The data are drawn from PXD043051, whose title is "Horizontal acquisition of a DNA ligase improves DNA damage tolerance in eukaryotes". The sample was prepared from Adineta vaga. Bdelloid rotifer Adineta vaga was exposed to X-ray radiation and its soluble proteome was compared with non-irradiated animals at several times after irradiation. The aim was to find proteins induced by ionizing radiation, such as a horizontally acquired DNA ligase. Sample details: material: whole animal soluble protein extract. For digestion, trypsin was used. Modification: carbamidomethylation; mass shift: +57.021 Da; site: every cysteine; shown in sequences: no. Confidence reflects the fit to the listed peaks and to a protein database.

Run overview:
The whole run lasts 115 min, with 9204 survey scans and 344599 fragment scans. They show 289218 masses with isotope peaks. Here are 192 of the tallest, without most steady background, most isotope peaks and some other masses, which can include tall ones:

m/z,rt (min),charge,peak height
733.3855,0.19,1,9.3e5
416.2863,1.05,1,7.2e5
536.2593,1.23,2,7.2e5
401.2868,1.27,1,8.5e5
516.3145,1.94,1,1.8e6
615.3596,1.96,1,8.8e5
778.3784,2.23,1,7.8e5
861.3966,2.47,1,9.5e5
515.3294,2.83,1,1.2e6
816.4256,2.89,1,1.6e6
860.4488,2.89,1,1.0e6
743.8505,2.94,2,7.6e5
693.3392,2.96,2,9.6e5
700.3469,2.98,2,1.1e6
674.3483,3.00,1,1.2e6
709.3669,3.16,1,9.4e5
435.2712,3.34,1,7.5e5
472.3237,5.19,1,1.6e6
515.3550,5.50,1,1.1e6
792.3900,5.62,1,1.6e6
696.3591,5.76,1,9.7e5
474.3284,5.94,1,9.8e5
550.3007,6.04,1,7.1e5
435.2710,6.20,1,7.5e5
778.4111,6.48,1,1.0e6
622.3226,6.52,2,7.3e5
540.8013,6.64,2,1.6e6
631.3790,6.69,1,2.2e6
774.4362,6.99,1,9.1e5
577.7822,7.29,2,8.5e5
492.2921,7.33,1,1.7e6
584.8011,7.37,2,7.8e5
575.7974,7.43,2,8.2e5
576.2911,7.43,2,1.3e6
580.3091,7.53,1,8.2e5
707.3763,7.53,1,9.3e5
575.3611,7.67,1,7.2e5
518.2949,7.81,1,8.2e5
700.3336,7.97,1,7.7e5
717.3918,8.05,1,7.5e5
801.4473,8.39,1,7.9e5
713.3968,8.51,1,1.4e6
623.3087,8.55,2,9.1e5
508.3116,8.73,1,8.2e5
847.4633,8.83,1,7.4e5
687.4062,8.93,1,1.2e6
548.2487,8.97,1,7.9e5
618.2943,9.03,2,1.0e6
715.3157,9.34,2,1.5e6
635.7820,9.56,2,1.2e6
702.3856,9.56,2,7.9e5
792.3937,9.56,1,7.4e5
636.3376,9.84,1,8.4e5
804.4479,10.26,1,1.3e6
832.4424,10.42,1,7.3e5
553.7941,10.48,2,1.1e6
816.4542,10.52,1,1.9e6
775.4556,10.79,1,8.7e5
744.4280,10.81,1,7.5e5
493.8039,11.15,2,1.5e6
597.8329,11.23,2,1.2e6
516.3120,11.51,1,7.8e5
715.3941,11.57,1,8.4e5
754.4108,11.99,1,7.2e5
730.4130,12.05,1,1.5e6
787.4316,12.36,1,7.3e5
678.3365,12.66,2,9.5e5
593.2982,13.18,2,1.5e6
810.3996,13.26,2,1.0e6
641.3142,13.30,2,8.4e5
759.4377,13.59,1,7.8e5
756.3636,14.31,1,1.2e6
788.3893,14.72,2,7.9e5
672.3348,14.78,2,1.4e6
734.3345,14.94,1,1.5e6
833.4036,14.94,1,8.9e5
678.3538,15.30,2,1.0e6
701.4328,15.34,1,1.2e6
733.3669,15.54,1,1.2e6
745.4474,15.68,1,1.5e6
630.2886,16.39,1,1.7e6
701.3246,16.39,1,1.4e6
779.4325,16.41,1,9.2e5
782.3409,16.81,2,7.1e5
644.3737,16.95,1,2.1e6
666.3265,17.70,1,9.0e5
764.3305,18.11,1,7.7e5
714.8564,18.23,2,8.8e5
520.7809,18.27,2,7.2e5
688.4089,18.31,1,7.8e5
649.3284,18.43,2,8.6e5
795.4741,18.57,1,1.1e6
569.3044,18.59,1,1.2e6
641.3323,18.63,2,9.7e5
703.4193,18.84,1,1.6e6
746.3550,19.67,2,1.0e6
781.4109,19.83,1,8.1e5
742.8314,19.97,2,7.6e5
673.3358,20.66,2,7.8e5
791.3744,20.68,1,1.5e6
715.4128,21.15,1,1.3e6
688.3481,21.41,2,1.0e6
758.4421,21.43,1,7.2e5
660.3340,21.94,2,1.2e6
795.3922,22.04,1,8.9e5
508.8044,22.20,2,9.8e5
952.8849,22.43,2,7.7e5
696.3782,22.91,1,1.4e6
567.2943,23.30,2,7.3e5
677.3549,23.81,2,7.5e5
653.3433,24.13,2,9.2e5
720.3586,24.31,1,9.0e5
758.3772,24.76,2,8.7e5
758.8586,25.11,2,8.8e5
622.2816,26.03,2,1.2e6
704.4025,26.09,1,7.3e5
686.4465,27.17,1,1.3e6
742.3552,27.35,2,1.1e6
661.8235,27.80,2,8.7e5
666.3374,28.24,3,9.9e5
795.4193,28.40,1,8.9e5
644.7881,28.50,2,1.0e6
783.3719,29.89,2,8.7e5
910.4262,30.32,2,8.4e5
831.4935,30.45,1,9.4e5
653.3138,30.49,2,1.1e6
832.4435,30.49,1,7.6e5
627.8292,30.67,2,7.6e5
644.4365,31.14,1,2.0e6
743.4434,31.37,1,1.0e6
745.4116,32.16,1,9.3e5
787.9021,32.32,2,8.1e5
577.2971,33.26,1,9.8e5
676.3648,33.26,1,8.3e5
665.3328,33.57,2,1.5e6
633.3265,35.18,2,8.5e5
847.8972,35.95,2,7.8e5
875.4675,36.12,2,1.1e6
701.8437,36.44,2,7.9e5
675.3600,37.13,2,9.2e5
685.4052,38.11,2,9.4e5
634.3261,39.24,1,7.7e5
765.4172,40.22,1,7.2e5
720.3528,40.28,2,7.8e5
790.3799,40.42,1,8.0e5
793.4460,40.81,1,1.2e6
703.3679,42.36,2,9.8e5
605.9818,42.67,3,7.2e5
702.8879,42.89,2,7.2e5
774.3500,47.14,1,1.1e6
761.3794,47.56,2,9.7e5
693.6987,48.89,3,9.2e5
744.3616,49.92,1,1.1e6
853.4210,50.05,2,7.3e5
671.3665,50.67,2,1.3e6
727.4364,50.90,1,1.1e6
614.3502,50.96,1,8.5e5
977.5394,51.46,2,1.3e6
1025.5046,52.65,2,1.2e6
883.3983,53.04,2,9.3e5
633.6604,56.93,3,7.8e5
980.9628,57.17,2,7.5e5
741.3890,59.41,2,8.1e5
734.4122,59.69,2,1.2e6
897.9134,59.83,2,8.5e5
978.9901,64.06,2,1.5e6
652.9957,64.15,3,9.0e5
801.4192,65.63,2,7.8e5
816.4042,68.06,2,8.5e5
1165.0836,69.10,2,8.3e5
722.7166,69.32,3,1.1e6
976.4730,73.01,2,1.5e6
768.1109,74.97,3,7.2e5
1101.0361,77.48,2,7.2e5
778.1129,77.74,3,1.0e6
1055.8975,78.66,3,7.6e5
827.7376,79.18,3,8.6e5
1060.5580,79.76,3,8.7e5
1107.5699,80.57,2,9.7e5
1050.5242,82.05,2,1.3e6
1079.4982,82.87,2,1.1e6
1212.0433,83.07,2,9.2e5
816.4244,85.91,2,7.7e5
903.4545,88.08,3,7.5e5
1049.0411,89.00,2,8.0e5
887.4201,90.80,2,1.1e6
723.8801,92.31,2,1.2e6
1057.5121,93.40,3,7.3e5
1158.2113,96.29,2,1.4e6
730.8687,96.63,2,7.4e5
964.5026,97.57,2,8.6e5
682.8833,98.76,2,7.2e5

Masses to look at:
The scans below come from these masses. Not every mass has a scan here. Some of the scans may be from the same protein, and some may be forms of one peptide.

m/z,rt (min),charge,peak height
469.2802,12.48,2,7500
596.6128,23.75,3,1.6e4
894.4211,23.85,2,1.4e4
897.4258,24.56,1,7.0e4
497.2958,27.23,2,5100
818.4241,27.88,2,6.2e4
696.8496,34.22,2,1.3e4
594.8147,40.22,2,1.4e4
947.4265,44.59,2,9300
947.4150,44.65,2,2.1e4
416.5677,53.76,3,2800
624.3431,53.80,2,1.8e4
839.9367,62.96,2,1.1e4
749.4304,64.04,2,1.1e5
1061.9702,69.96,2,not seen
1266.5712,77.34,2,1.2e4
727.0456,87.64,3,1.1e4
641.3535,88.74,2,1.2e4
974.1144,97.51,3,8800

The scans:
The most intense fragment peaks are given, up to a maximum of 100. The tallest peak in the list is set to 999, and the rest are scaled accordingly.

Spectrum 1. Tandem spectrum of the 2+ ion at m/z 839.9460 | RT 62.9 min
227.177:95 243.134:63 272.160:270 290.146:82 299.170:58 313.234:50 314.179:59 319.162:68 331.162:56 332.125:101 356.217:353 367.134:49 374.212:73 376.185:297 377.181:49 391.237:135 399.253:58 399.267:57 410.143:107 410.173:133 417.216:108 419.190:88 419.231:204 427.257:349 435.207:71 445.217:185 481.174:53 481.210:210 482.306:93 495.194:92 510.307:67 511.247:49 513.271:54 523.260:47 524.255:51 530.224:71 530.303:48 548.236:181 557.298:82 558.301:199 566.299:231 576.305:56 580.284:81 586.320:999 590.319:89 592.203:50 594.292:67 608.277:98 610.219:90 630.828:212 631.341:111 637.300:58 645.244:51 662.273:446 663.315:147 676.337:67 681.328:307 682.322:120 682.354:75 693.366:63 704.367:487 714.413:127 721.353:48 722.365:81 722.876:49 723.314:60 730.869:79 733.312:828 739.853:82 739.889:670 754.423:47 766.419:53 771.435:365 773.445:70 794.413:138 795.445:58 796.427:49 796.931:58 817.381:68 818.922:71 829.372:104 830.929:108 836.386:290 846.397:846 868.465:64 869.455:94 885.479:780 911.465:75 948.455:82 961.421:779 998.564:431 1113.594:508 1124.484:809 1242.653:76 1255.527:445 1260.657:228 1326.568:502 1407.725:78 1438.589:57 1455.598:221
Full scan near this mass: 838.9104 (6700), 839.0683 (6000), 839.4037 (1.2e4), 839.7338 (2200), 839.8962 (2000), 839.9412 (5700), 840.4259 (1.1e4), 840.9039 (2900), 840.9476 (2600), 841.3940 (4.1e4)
Peak labels: 272.16 [b3+]; 319.16 [y3+]; 376.19 [y4+]; 391.24 [a4+]; 410.17 [FFD internal]; 419.23 [b4+]; 481.21 [AFFD internal]; 557.30 [y11++]; 566.30 [b5+]; 586.32 [y6+]; 630.83 [y12++]; 663.32 [b6-H2O+]; 681.33 [b6+]; 704.37 [y13++]; 714.41 [y7+]; 739.89 [y14++]; 766.42 [a7+]; 771.44 [y8+]; 794.41 [b7+]; 796.43 [y15++]; 796.93 [y15++ 13C]; 830.93 [p-H2O++]; 868.47 [y9-NH3+]; 885.48 [y9+]; 948.46 [b9-NH3+]; 998.56 [y10+]; 1113.59 [y11+]; 1242.65 [y12-H2O+]; 1260.66 [y12+]; 1407.73 [y13+]
Possible sequences:
  SIAFFDINGKPIGDGK: 99%
From: Intraflagellar transport protein 80-like protein (EDS130_LOCUS26309, A0A814XNT7, Adineta ricciae)

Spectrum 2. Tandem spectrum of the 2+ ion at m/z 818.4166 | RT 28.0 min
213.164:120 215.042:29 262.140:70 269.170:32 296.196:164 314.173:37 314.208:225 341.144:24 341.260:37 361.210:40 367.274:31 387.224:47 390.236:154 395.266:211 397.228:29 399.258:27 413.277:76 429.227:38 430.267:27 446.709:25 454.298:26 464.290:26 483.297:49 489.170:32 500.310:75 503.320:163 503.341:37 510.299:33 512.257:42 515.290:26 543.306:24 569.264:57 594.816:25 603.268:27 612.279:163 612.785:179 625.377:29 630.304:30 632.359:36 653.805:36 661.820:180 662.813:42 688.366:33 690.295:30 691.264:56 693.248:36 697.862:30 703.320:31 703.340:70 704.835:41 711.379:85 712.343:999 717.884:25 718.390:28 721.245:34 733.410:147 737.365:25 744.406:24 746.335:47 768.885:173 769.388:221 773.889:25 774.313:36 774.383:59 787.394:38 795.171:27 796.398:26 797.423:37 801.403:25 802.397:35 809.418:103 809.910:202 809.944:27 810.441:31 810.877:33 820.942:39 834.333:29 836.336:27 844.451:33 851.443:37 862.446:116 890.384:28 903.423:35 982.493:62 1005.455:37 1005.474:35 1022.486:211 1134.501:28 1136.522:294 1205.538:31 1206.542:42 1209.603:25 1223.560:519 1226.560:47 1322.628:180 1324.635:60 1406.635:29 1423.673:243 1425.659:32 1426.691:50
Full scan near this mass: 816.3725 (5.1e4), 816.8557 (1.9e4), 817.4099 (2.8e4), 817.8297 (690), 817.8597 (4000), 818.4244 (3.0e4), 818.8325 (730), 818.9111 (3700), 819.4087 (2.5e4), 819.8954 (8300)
Peak labels: 213.16 [b2+]; 262.14 [y2+]; 296.20 [b3-H2O+]; 314.21 [b3+]; 390.24 [y3+]; 395.27 [b4-H2O+]; 413.28 [b4+]; 500.31 [b5+]; 503.32 [y4+]; 612.28 [y10++]; 612.79 [y10++ 13C]; 632.36 [y5+]; 661.82 [y11++]; 703.34 [y12-H2O++]; 712.34 [y12++]; 733.41 [y6+]; 768.89 [y13++]; 769.39 [y13++ 13C]; 774.38 [b7+]; 809.42 [p-H2O++]; 809.91 [p-NH3++]; 844.45 [y7-H2O+]; 862.45 [y7+]; 903.42 [b8+]; 1005.46 [y8-NH3+]; 1022.49 [y8+]; 1136.52 [y9+]; 1205.54 [y10-H2O+]; 1206.54 [y10-NH3+]; 1223.56 [y10+]; 1322.63 [y11+]; 1423.67 [y12+]
Possible sequences:
  VITVSNCETELKDK: 99%
From: Intraflagellar transport protein 80-like protein (EDS130_LOCUS26309, A0A814XNT7, Adineta ricciae)

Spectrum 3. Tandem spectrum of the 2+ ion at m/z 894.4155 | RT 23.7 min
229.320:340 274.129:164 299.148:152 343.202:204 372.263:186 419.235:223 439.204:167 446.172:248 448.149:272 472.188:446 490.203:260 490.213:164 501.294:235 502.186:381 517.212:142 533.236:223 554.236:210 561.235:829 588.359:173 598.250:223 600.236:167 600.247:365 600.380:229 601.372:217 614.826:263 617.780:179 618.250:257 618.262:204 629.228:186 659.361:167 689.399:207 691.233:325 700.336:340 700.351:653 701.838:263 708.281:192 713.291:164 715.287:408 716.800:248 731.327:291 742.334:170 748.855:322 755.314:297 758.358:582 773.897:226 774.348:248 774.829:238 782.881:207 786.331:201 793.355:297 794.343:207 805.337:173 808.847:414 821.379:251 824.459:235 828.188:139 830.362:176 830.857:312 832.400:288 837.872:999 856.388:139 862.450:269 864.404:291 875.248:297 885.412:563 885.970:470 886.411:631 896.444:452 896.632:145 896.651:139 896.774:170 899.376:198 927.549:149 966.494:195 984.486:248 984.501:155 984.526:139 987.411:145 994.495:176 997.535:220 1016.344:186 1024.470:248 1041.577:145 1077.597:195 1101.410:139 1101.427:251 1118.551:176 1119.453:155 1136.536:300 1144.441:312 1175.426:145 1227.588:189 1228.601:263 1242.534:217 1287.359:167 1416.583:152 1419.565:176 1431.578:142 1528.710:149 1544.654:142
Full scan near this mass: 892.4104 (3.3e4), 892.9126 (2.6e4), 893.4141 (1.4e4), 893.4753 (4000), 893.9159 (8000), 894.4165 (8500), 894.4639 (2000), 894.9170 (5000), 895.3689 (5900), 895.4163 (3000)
Peak labels: none
Possible sequences: unknown

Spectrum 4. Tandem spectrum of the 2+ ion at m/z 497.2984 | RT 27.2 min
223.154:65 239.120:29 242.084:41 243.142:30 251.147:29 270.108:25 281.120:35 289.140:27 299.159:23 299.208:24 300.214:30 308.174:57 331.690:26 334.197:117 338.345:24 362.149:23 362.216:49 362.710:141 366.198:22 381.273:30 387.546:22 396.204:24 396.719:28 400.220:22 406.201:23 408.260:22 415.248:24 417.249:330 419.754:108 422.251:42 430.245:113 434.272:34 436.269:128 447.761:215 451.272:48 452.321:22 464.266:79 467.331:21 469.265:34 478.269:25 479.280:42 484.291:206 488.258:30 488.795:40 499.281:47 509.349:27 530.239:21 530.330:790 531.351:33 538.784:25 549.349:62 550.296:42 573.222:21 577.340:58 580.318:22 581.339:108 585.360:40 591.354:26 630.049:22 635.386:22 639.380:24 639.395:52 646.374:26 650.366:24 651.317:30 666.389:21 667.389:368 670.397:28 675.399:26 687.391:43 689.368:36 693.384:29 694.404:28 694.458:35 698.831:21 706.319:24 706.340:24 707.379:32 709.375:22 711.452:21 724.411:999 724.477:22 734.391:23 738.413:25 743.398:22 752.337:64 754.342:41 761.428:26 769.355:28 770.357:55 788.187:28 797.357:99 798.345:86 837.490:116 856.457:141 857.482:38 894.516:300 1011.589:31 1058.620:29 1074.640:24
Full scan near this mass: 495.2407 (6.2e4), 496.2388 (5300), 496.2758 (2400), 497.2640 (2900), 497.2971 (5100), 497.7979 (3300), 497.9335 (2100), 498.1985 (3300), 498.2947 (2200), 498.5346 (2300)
Peak labels: 308.17 [IGH internal]; 334.20 [y5++]; 362.71 [y6++]; 400.22 [y3-NH3+]; 417.25 [y3+]; 436.27 [a5+]; 447.76 [y8++]; 464.27 [b5+]; 530.33 [y4+]; 549.35 [a6+]; 577.34 [b6+]; 650.37 [y5-NH3+]; 667.39 [y5+]; 707.38 [y6-NH3+]; 724.41 [y6+]; 837.49 [y7+]; 894.52 [y8+]
Possible sequences:
  VGIGHIIER: 99%
From: Intraflagellar transport protein 80-like protein (EDS130_LOCUS26309, A0A814XNT7, Adineta ricciae)

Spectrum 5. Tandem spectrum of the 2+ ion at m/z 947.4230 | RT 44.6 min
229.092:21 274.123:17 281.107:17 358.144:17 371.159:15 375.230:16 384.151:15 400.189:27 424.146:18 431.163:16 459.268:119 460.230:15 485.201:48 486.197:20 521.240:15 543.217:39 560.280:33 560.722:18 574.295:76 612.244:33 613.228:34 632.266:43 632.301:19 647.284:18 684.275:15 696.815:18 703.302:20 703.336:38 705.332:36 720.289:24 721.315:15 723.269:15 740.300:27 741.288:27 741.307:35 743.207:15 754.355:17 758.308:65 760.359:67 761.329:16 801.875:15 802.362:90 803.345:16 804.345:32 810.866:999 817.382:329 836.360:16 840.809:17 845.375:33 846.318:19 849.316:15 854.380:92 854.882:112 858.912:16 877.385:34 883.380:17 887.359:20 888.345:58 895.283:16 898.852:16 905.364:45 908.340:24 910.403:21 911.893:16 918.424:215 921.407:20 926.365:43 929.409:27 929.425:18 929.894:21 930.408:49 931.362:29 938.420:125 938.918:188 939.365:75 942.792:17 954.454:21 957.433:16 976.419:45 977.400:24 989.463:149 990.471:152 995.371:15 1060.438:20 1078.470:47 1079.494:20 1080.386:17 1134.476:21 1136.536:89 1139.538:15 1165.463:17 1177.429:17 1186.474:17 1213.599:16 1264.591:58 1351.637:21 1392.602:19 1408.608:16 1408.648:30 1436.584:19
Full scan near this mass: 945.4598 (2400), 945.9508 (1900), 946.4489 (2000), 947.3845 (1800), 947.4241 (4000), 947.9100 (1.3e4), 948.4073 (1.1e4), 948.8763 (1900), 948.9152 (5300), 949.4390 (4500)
Peak labels: 274.12 [b2+]; 459.27 [y4+]; 485.20 [PDGSQ internal]; 486.20 [b4+]; 543.22 [b5+]; 574.30 [y5+]; 612.24 [b6-H2O+]; 632.27 [PDGSQF internal]; 703.34 [y6+]; 740.30 [b7-H2O+]; 741.29 [b7-NH3+]; 758.31 [b7+]; 760.36 [y7+]; 802.36 [y16-NH3++]; 810.87 [y16++]; 817.38 [y8+]; 845.38 [y17-H2O++]; 854.38 [y17++]; 854.88 [y17++ 13C]; 887.36 [b8-H2O+]; 888.35 [b8-NH3+]; 918.42 [y9+]; 938.42 [p-H2O++]; 938.92 [p-NH3++]; 976.42 [b9+]; 989.46 [y10+]; 990.47 [y10+ 13C]; 1060.44 [b10-NH3+]; 1134.48 [b11+]; 1136.54 [y11+]; 1264.59 [y12+]; 1351.64 [y13+]; 1408.65 [y14+]
Possible sequences:
  WSPDGSQFATGGEDGQVR: 99%
From: Intraflagellar transport protein 80-like protein (EDS130_LOCUS26309, A0A814XNT7, Adineta ricciae)

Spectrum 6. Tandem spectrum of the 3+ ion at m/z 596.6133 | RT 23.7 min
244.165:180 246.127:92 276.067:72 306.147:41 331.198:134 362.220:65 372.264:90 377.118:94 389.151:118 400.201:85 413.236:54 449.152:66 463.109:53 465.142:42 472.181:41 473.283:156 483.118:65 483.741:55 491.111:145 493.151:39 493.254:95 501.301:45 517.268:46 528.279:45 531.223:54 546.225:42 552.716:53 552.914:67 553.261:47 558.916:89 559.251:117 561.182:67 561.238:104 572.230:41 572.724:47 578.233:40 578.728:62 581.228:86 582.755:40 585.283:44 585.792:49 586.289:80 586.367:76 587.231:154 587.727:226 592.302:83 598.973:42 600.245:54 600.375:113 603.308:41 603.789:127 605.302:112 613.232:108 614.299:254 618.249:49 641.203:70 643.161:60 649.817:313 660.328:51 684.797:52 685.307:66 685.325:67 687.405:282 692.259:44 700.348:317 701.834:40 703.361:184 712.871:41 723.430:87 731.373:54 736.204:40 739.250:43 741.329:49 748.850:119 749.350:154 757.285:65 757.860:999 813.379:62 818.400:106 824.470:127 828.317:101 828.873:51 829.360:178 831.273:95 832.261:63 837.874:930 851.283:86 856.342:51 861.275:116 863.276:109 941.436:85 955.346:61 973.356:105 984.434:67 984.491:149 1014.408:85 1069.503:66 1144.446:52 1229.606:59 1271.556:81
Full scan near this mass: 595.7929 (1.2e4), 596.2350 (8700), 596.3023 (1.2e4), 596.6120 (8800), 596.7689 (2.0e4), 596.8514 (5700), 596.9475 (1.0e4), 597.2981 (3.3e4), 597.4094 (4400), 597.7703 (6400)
Peak labels: none
Possible sequences: unassigned

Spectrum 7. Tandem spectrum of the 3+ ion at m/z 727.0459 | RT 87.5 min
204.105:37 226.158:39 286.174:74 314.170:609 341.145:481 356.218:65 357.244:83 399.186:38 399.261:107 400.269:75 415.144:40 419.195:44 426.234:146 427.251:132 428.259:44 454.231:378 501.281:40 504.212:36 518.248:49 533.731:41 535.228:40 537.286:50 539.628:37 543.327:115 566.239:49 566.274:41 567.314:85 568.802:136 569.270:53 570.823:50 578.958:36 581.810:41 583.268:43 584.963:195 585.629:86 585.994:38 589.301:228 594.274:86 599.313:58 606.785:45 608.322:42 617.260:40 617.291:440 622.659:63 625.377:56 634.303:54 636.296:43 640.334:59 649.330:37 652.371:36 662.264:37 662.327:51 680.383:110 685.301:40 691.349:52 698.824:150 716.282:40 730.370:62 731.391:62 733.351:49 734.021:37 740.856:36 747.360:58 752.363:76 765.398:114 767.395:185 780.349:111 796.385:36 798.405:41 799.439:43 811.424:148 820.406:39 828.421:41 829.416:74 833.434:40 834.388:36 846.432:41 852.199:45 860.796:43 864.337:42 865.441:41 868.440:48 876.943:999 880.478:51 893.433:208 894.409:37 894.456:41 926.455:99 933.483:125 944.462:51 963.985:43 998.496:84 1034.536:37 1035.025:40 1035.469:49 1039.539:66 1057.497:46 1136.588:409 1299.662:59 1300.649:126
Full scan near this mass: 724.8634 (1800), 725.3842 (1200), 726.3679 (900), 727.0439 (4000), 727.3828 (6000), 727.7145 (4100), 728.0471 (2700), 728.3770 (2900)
Peak labels: none
Possible sequences: no reliable match

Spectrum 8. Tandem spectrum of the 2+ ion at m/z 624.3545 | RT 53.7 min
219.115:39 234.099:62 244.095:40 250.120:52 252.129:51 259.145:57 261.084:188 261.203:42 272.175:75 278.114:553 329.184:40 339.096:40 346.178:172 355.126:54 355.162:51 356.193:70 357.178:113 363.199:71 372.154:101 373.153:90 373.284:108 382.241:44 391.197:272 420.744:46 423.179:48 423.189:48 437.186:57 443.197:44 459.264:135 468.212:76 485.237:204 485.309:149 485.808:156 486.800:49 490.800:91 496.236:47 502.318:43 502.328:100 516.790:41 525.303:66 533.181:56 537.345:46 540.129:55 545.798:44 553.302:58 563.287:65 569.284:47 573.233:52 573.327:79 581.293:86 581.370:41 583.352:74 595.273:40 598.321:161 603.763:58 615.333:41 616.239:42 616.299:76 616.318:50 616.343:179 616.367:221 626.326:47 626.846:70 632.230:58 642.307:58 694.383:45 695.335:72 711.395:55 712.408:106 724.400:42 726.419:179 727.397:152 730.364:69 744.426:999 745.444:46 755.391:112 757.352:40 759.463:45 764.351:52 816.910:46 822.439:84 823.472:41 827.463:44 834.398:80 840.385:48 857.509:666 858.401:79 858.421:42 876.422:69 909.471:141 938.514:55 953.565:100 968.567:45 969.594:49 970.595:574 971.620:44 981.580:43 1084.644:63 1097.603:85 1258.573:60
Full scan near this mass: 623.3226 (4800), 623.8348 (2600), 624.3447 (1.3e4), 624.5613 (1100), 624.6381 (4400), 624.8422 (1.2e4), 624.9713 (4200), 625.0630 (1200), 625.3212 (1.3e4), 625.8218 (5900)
Peak labels: 244.10 [NE internal]; 250.12 [a2+]; 261.08 [b2-NH3+]; 278.11 [b2+]; 356.19 [IQN internal]; 357.18 [NEL internal]; 363.20 [a3+]; 372.15 [QNE internal]; 373.28 [y3+]; 391.20 [b3+]; 420.74 [y7-NH3++]; 485.24 [IQNE internal]; 485.81 [y8++]; 502.33 [y4+]; 616.37 [y5+]; 726.42 [y6-H2O+]; 727.40 [y6-NH3+]; 744.43 [y6+]; 857.51 [y7+]; 858.40 [b7-NH3+]; 953.57 [y8-NH3+]; 970.60 [y8+]; 1084.64 [y9+]
Possible sequences:
  YNIIQNELIK: 99%
From: a variant or close relative of Intraflagellar transport protein 80-like protein (EDS130_LOCUS26309, A0A814XNT7, Adineta ricciae)

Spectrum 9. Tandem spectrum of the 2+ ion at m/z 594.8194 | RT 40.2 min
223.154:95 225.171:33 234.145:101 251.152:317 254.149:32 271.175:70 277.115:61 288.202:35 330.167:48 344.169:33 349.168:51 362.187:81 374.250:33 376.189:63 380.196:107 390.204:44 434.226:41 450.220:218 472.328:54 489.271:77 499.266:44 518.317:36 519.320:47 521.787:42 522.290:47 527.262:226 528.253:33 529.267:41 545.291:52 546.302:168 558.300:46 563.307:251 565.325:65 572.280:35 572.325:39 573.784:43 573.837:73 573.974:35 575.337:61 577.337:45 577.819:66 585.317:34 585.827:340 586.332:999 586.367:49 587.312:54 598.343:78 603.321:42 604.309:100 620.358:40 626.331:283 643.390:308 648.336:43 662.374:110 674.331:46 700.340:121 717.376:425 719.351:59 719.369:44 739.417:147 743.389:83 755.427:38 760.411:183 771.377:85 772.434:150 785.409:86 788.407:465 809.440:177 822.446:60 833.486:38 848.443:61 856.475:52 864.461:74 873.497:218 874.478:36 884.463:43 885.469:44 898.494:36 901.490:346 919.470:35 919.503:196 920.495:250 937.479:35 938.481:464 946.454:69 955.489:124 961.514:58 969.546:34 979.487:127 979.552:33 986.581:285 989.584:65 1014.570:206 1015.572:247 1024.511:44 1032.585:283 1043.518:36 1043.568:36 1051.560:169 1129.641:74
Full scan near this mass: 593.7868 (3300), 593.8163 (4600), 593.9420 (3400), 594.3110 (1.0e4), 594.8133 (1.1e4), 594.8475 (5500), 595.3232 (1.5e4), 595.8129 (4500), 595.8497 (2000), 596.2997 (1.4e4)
Peak labels: 223.15 [a2+]; 234.15 [y2+]; 251.15 [b2+]; 330.17 [LTD internal]; 349.17 [y3+]; 362.19 [b3-H2O+]; 376.19 [EFV internal]; 380.20 [b3+]; 390.20 [LEF internal]; 450.22 [y4+]; 489.27 [LEFV internal]; 499.27 [a4+]; 527.26 [b4+]; 545.29 [y5-H2O+]; 563.31 [y5+]; 626.33 [b5+]; 662.37 [y6+]; 739.42 [b6+]; 809.44 [y7+]; 822.45 [b7-H2O+]; 937.48 [b8-H2O+]; 938.48 [y8+]; 955.49 [b8+]; 1024.51 [b9-H2O+]; 1051.56 [y9+]
Possible sequences:
  HLEFVLTDSK: 99%
From: Intraflagellar transport protein 80-like protein (EDS130_LOCUS26309, A0A814XNT7, Adineta ricciae)

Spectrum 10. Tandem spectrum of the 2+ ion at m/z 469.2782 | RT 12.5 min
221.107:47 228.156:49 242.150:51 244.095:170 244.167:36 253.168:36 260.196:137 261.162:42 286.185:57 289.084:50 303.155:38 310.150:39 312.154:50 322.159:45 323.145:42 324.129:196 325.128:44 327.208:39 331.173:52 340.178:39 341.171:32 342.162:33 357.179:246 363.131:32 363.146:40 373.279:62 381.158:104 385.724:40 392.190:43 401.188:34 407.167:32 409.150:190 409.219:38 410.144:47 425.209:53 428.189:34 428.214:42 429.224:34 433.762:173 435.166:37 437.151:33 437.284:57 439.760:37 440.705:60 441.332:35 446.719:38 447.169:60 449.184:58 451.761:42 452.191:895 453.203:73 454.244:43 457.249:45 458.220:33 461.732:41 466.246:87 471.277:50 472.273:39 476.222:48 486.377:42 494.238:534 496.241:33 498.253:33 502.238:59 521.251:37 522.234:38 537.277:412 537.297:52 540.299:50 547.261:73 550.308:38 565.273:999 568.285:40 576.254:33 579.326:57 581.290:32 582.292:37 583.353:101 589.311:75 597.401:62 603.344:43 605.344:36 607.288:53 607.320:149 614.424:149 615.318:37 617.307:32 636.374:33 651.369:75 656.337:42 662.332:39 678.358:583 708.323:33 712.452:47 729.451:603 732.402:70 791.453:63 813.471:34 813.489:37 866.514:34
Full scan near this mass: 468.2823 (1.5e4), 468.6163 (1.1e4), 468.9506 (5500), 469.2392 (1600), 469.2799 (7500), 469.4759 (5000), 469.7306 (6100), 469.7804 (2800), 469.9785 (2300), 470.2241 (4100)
Peak labels: 242.15 [QI internal]; 244.10 [DQ internal]; 260.20 [y2+]; 324.13 [b3+]; 331.17 [b6-NH3++]; 357.18 [DQI internal]; 373.28 [y3+]; 433.76 [y7++]; 435.17 [b4-NH3+]; 452.19 [b4+]; 494.24 [HDQI internal]; 537.28 [a5+]; 547.26 [b5-H2O+]; 565.27 [b5+]; 597.40 [y5-NH3+]; 614.42 [y5+]; 678.36 [b6+]; 729.45 [y6+]; 791.45 [b7+]; 866.51 [y7+]
Possible sequences:
  AHDQIILK: 99%
From: Intraflagellar transport protein 80-like protein (EDS130_LOCUS26309, A0A814XNT7, Adineta ricciae)

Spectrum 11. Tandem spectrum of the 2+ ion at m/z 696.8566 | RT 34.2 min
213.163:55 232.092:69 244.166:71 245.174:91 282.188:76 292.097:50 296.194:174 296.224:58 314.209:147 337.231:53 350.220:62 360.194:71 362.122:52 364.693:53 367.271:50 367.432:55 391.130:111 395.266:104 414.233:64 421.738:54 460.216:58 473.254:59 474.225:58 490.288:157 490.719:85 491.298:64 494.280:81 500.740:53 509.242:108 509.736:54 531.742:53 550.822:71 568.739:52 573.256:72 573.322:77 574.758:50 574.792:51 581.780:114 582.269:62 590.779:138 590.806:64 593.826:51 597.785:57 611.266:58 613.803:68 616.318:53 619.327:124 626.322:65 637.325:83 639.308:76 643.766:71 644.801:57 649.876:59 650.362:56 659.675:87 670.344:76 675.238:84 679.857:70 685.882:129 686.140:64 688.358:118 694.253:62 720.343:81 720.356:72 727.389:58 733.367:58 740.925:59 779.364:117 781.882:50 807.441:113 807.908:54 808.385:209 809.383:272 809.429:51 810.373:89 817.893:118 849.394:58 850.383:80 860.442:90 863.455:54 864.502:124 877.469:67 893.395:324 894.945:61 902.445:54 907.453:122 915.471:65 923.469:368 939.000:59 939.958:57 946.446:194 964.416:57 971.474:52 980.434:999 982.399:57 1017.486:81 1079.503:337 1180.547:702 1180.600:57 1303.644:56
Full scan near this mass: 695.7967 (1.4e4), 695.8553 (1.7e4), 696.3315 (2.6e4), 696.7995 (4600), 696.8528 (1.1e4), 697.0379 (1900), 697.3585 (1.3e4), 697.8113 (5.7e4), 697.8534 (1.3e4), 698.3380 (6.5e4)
Compared with scan 2, this peptide measures about 243.12 Da lighter. Recurring here: that scan's b2+ and b3+. Moved by the same mass: that scan's y6+ to 490.29 (y4+ here), y7+ to 619.33 (y5+ here), y8+ to 779.36 (y6+ here), y9+ to 893.40 (y7+ here), y10+ to 980.43 (y8+ here).
Peak labels: 213.16 [b2+]; 296.19 [b3-H2O+]; 314.21 [b3+]; 391.13 [CET internal]; 395.27 [b4-H2O+]; 473.25 [y4-NH3+]; 490.29 [y4+]; 490.72 [y8++]; 531.74 [y9-NH3++]; 581.78 [y10-H2O++]; 582.27 [y10-NH3++]; 590.78 [y10++]; 619.33 [y5+]; 779.36 [y6+]; 893.40 [y7+]; 980.43 [y8+]; 1079.50 [y9+]; 1180.55 [y10+]
Possible sequences:
  VITVSNCETELK: 99%
From: Intraflagellar transport protein 80-like protein (EDS130_LOCUS26309, A0A814XNT7, Adineta ricciae)

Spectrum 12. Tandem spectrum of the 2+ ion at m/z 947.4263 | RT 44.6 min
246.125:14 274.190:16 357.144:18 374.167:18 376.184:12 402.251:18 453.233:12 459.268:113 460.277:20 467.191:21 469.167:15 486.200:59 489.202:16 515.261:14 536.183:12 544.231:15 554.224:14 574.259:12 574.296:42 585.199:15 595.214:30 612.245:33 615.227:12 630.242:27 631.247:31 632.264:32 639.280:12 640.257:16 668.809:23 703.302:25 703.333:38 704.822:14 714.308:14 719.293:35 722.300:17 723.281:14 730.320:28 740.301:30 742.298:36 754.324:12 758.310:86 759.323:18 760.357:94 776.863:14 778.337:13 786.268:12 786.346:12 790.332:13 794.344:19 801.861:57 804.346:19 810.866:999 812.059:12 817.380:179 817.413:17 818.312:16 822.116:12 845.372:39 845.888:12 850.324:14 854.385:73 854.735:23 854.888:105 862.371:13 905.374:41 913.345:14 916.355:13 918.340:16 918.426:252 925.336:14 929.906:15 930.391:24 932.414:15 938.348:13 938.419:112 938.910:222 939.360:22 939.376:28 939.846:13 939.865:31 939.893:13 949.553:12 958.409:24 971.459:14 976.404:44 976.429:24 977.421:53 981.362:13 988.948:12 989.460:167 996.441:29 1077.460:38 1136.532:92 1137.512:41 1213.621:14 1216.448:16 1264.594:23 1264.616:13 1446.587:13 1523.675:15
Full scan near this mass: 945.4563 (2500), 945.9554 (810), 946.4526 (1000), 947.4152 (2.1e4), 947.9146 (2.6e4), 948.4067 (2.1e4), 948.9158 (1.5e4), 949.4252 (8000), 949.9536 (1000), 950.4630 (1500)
Same precursor as scan 5 and at about the same time. The peaks in common include that scan's y7+, y8+, y9+, y10+, y11+, y12+, y16++ and y17++.
Peak labels: 246.13 [a2+]; 274.19 [y2+]; 402.25 [y3+]; 459.27 [y4+]; 486.20 [b4+]; 574.30 [y5+]; 612.25 [b6-H2O+]; 630.24 [b6+]; 632.26 [PDGSQF internal]; 703.33 [y6+]; 704.82 [y14++]; 730.32 [a7+]; 740.30 [b7-H2O+]; 758.31 [b7+]; 760.36 [y7+]; 801.86 [y16-H2O++]; 810.87 [y16++]; 817.38 [y8+]; 845.37 [y17-H2O++]; 854.39 [y17++]; 854.89 [y17++ 13C]; 905.37 [b8+]; 918.43 [y9+]; 938.42 [p-H2O++]; 938.91 [p-NH3++]; 958.41 [b9-H2O+]; 971.46 [y10-H2O+]; 976.40 [b9+]; 989.46 [y10+]; 1077.46 [b10+]; 1136.53 [y11+]; 1264.59 [y12+]; 1523.68 [y15+]
Possible sequences:
  WSPDGSQFATGGEDGQVR: 99%
From: Intraflagellar transport protein 80-like protein (EDS130_LOCUS26309, A0A814XNT7, Adineta ricciae)

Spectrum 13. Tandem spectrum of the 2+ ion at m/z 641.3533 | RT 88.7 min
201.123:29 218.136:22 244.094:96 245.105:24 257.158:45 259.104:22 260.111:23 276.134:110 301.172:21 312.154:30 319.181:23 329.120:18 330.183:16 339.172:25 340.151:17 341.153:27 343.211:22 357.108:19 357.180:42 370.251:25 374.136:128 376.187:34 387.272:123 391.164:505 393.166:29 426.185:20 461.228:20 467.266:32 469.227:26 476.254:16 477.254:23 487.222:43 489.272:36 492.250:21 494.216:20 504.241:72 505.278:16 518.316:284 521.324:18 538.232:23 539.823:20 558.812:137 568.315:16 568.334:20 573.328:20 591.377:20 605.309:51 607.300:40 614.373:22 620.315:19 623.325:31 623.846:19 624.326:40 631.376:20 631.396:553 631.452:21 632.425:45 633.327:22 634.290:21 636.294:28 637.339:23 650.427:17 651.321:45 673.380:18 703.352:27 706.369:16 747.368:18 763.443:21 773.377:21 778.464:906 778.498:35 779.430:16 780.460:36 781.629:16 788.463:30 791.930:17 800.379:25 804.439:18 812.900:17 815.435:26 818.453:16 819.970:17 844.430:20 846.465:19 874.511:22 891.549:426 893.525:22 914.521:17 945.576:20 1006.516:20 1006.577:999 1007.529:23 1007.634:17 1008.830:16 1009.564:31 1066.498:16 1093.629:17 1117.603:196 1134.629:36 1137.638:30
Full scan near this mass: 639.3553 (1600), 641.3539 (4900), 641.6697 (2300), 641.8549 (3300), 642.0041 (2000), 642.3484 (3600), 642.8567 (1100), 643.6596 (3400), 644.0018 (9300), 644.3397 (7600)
Peak labels: 244.09 [QD internal]; 257.16 [y2-NH3+]; 259.10 [b2-NH3+]; 276.13 [b2+]; 357.18 [QDL internal]; 370.25 [y3-NH3+]; 374.14 [b3-NH3+]; 376.19 [DLF internal]; 387.27 [y3+]; 391.16 [b3+]; 476.25 [a4+]; 487.22 [b4-NH3+]; 489.27 [DLFI internal]; 504.24 [b4+]; 518.32 [y4+]; 558.81 [y9-H2O++]; 614.37 [y5-NH3+]; 631.40 [y5+]; 634.29 [b5-NH3+]; 651.32 [b5+]; 747.37 [b6-NH3+]; 778.46 [y6+]; 874.51 [y7-NH3+]; 891.55 [y7+]; 1006.58 [y8+]; 1117.60 [y9-NH3+]; 1134.63 [y9+]
Possible sequences:
  FQDLFIMLVR: 50%
  FQDLFLMLVR: 50%
I/L variants: identical fragment masses.
From: Intraflagellar transport protein 80-like protein (EDS130_LOCUS26309, A0A814XNT7, Adineta ricciae)

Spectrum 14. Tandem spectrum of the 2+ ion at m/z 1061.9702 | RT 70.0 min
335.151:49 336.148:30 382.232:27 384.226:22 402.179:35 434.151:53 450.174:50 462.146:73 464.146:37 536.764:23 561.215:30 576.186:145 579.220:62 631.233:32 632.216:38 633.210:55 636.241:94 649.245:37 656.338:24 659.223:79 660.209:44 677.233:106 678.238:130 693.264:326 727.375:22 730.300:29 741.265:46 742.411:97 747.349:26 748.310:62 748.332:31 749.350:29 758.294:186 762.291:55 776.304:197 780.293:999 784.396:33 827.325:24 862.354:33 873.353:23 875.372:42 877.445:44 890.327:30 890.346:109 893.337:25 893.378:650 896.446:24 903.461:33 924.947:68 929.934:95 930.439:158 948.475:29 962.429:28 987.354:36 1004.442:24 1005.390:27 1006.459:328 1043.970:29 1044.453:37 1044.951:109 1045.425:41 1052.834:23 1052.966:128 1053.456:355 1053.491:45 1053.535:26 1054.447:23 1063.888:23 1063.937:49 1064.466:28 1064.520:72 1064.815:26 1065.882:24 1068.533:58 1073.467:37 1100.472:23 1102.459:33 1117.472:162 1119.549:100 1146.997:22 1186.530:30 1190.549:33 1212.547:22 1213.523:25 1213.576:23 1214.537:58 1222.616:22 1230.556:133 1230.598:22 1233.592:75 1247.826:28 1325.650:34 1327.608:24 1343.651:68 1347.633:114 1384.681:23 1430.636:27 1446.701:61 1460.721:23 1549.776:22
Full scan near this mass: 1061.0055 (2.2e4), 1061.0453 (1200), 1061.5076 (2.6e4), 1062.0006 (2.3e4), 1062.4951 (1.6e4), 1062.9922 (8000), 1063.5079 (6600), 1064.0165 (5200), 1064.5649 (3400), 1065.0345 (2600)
Peak labels: 335.15 [y2+]; 402.18 [WNT internal]; 434.15 [a3+]; 450.17 [y3+]; 462.15 [b3+]; 561.22 [y4-H2O+]; 576.19 [b4+]; 579.22 [y4+]; 636.24 [y5+]; 659.22 [b5-H2O+]; 660.21 [b5-NH3+]; 677.23 [b5+]; 693.26 [y6+]; 748.31 [a6+]; 758.29 [b6-H2O+]; 762.29 [y7-H2O+]; 776.30 [b6+]; 780.29 [y7+]; 862.35 [a7+]; 875.37 [y8-H2O+]; 890.35 [b7+]; 893.38 [y8+]; 987.35 [b8-NH3+]; 1006.46 [y9+]; 1052.97 [p-H2O++]; 1053.46 [p-NH3++]; 1117.47 [b9+]; 1119.55 [y10+]; 1212.55 [b10-H2O+]; 1213.52 [b10-NH3+]; 1230.56 [b10+]; 1233.59 [y11+]; 1343.65 [b11+]; 1347.63 [y12+]; 1446.70 [y13+]
Possible sequences:
  CDWNTVNNLIISGGEDCR: 50%
  CDWNTVNNLILSGGEDCR: 50%
I/L variants: identical fragment masses.
From: Intraflagellar transport protein 80-like protein (EDS130_LOCUS26309, A0A814XNT7, Adineta ricciae)

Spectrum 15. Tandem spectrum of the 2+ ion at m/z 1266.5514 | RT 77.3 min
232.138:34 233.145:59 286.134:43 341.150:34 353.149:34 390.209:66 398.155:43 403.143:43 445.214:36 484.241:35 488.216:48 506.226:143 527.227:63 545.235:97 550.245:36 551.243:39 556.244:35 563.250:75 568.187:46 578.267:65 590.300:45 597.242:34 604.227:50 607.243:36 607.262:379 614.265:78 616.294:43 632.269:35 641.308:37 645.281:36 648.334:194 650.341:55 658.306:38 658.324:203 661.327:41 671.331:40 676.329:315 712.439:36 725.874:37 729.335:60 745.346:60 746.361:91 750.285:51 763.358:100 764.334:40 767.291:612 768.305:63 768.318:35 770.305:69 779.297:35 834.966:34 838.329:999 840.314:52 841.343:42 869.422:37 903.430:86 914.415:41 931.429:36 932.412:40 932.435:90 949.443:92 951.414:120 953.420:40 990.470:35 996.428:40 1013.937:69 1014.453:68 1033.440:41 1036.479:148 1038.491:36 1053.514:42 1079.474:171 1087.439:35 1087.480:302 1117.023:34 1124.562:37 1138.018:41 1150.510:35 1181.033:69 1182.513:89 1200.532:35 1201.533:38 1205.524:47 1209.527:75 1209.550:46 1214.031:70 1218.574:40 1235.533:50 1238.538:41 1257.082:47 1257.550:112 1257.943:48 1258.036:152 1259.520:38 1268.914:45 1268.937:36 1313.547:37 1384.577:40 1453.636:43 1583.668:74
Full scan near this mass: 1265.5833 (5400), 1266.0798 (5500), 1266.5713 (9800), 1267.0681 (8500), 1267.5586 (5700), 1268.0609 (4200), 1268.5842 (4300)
Peak labels: 232.14 [y2+]; 341.15 [b4-H2O+]; 390.21 [y4+]; 488.22 [b5-H2O+]; 506.23 [b5+]; 545.24 [b6-H2O+]; 550.25 [y5+]; 563.25 [b6+]; 607.26 [y6+]; 648.33 [a7+]; 658.32 [b7-H2O+]; 676.33 [b7+]; 745.35 [b8-H2O+]; 763.36 [b8+]; 767.29 [y7+]; 838.33 [y8+]; 931.43 [b9-H2O+]; 949.44 [b9+]; 951.41 [y9+]; 1013.94 [y19++]; 1036.48 [b10+]; 1079.47 [y10+]; 1087.48 [y20++]; 1150.51 [b11+]; 1200.53 [y23-NH3++]; 1257.55 [p-H2O++]; 1258.04 [p-NH3++]; 1453.64 [b14+]; 1583.67 [y15+]
Possible sequences:
  DGSVFGLSWSNDSTQLACGCGTGR: 99%
From: Intraflagellar transport protein 80-like protein (EDS130_LOCUS26309, A0A814XNT7, Adineta ricciae)

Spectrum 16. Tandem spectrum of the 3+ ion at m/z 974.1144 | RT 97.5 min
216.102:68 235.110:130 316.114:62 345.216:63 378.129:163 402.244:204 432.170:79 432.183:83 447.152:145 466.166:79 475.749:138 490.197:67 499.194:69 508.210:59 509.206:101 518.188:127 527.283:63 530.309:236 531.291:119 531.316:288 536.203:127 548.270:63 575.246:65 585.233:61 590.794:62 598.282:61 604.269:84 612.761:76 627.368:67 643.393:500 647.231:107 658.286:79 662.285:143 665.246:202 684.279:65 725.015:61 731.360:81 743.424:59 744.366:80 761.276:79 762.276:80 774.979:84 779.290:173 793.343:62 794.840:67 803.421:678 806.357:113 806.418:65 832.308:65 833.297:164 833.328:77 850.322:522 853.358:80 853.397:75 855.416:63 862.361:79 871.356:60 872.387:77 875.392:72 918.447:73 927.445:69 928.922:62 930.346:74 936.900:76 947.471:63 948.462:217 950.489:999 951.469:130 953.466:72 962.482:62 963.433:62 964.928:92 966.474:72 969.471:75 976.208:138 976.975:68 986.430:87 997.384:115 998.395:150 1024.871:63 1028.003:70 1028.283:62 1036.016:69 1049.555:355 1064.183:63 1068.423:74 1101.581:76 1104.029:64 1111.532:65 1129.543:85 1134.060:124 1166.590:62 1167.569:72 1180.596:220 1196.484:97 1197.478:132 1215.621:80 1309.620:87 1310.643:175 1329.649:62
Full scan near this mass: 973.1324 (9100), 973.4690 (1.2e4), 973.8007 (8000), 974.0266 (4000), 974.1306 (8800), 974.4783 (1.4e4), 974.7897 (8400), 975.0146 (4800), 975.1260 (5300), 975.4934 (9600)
Peak labels: 235.11 [a2+]; 378.13 [b3+]; 402.24 [y3+]; 432.17 [SNTE internal]; 447.15 [b4-H2O+]; 475.75 [y7++]; 518.19 [b5-H2O+]; 530.31 [y4+]; 536.20 [b5+]; 590.79 [y9++]; 643.39 [y5+]; 647.23 [b6-H2O+]; 665.25 [b6+]; 761.28 [b7-H2O+]; 779.29 [b7+]; 803.42 [y6+]; 832.31 [b8-H2O+]; 833.30 [b8-NH3+]; 850.32 [b8+]; 918.45 [y15-NH3++]; 950.49 [y7+]; 953.47 [y16-H2O++]; 962.48 [y16++]; 997.38 [b9+]; 1036.02 [y17++]; 1049.56 [y8+]; 1068.42 [b10+]; 1180.60 [y9+]; 1196.48 [b11+]; 1197.48 [b11+ 13C]; 1309.62 [y10+]
Possible sequences:
  DFDSAENAFAQLSNTEMVFCLQNLR: 99%
From: Intraflagellar transport protein 80-like protein (EDS130_LOCUS26309, A0A814XNT7, Adineta ricciae)

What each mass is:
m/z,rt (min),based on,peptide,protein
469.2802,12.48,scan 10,AHDQIILK,Intraflagellar transport protein 80-like protein (A0A814XNT7)
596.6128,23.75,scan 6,unknown,-
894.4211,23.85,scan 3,unknown,-
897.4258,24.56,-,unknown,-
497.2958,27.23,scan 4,VGIGHIIER,Intraflagellar transport protein 80-like protein (A0A814XNT7)
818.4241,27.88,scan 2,VITVSNCETELKDK,Intraflagellar transport protein 80-like protein (A0A814XNT7)
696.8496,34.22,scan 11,VITVSNCETELK,Intraflagellar transport protein 80-like protein (A0A814XNT7)
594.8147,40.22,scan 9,HLEFVLTDSK,Intraflagellar transport protein 80-like protein (A0A814XNT7)
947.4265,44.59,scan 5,WSPDGSQFATGGEDGQVR,Intraflagellar transport protein 80-like protein (A0A814XNT7)
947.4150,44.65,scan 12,WSPDGSQFATGGEDGQVR,Intraflagellar transport protein 80-like protein (A0A814XNT7)
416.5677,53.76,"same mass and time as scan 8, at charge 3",YNIIQNELIK,a variant or close relative of Intraflagellar transport protein 80-like protein (A0A814XNT7)
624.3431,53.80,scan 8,YNIIQNELIK,a variant or close relative of Intraflagellar transport protein 80-like protein (A0A814XNT7)
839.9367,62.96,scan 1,SIAFFDINGKPIGDGK,Intraflagellar transport protein 80-like protein (A0A814XNT7)
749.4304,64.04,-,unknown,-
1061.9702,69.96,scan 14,CDWNTVNNLIISGGEDCR (I or L uncertain),Intraflagellar transport protein 80-like protein (A0A814XNT7)
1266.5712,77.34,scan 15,DGSVFGLSWSNDSTQLACGCGTGR,Intraflagellar transport protein 80-like protein (A0A814XNT7)
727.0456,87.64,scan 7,unknown,-
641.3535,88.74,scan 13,FQDLFIMLVR (I or L uncertain),Intraflagellar transport protein 80-like protein (A0A814XNT7)
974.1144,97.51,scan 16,DFDSAENAFAQLSNTEMVFCLQNLR,Intraflagellar transport protein 80-like protein (A0A814XNT7)

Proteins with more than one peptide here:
- Scans 1, 2, 4, 5, 8, 9, 10, 11, 12, 13, 14, 15 and 16: 12 peptides of Intraflagellar transport protein 80-like protein (EDS130_LOCUS26309, A0A814XNT7, Adineta ricciae) or of its close relatives.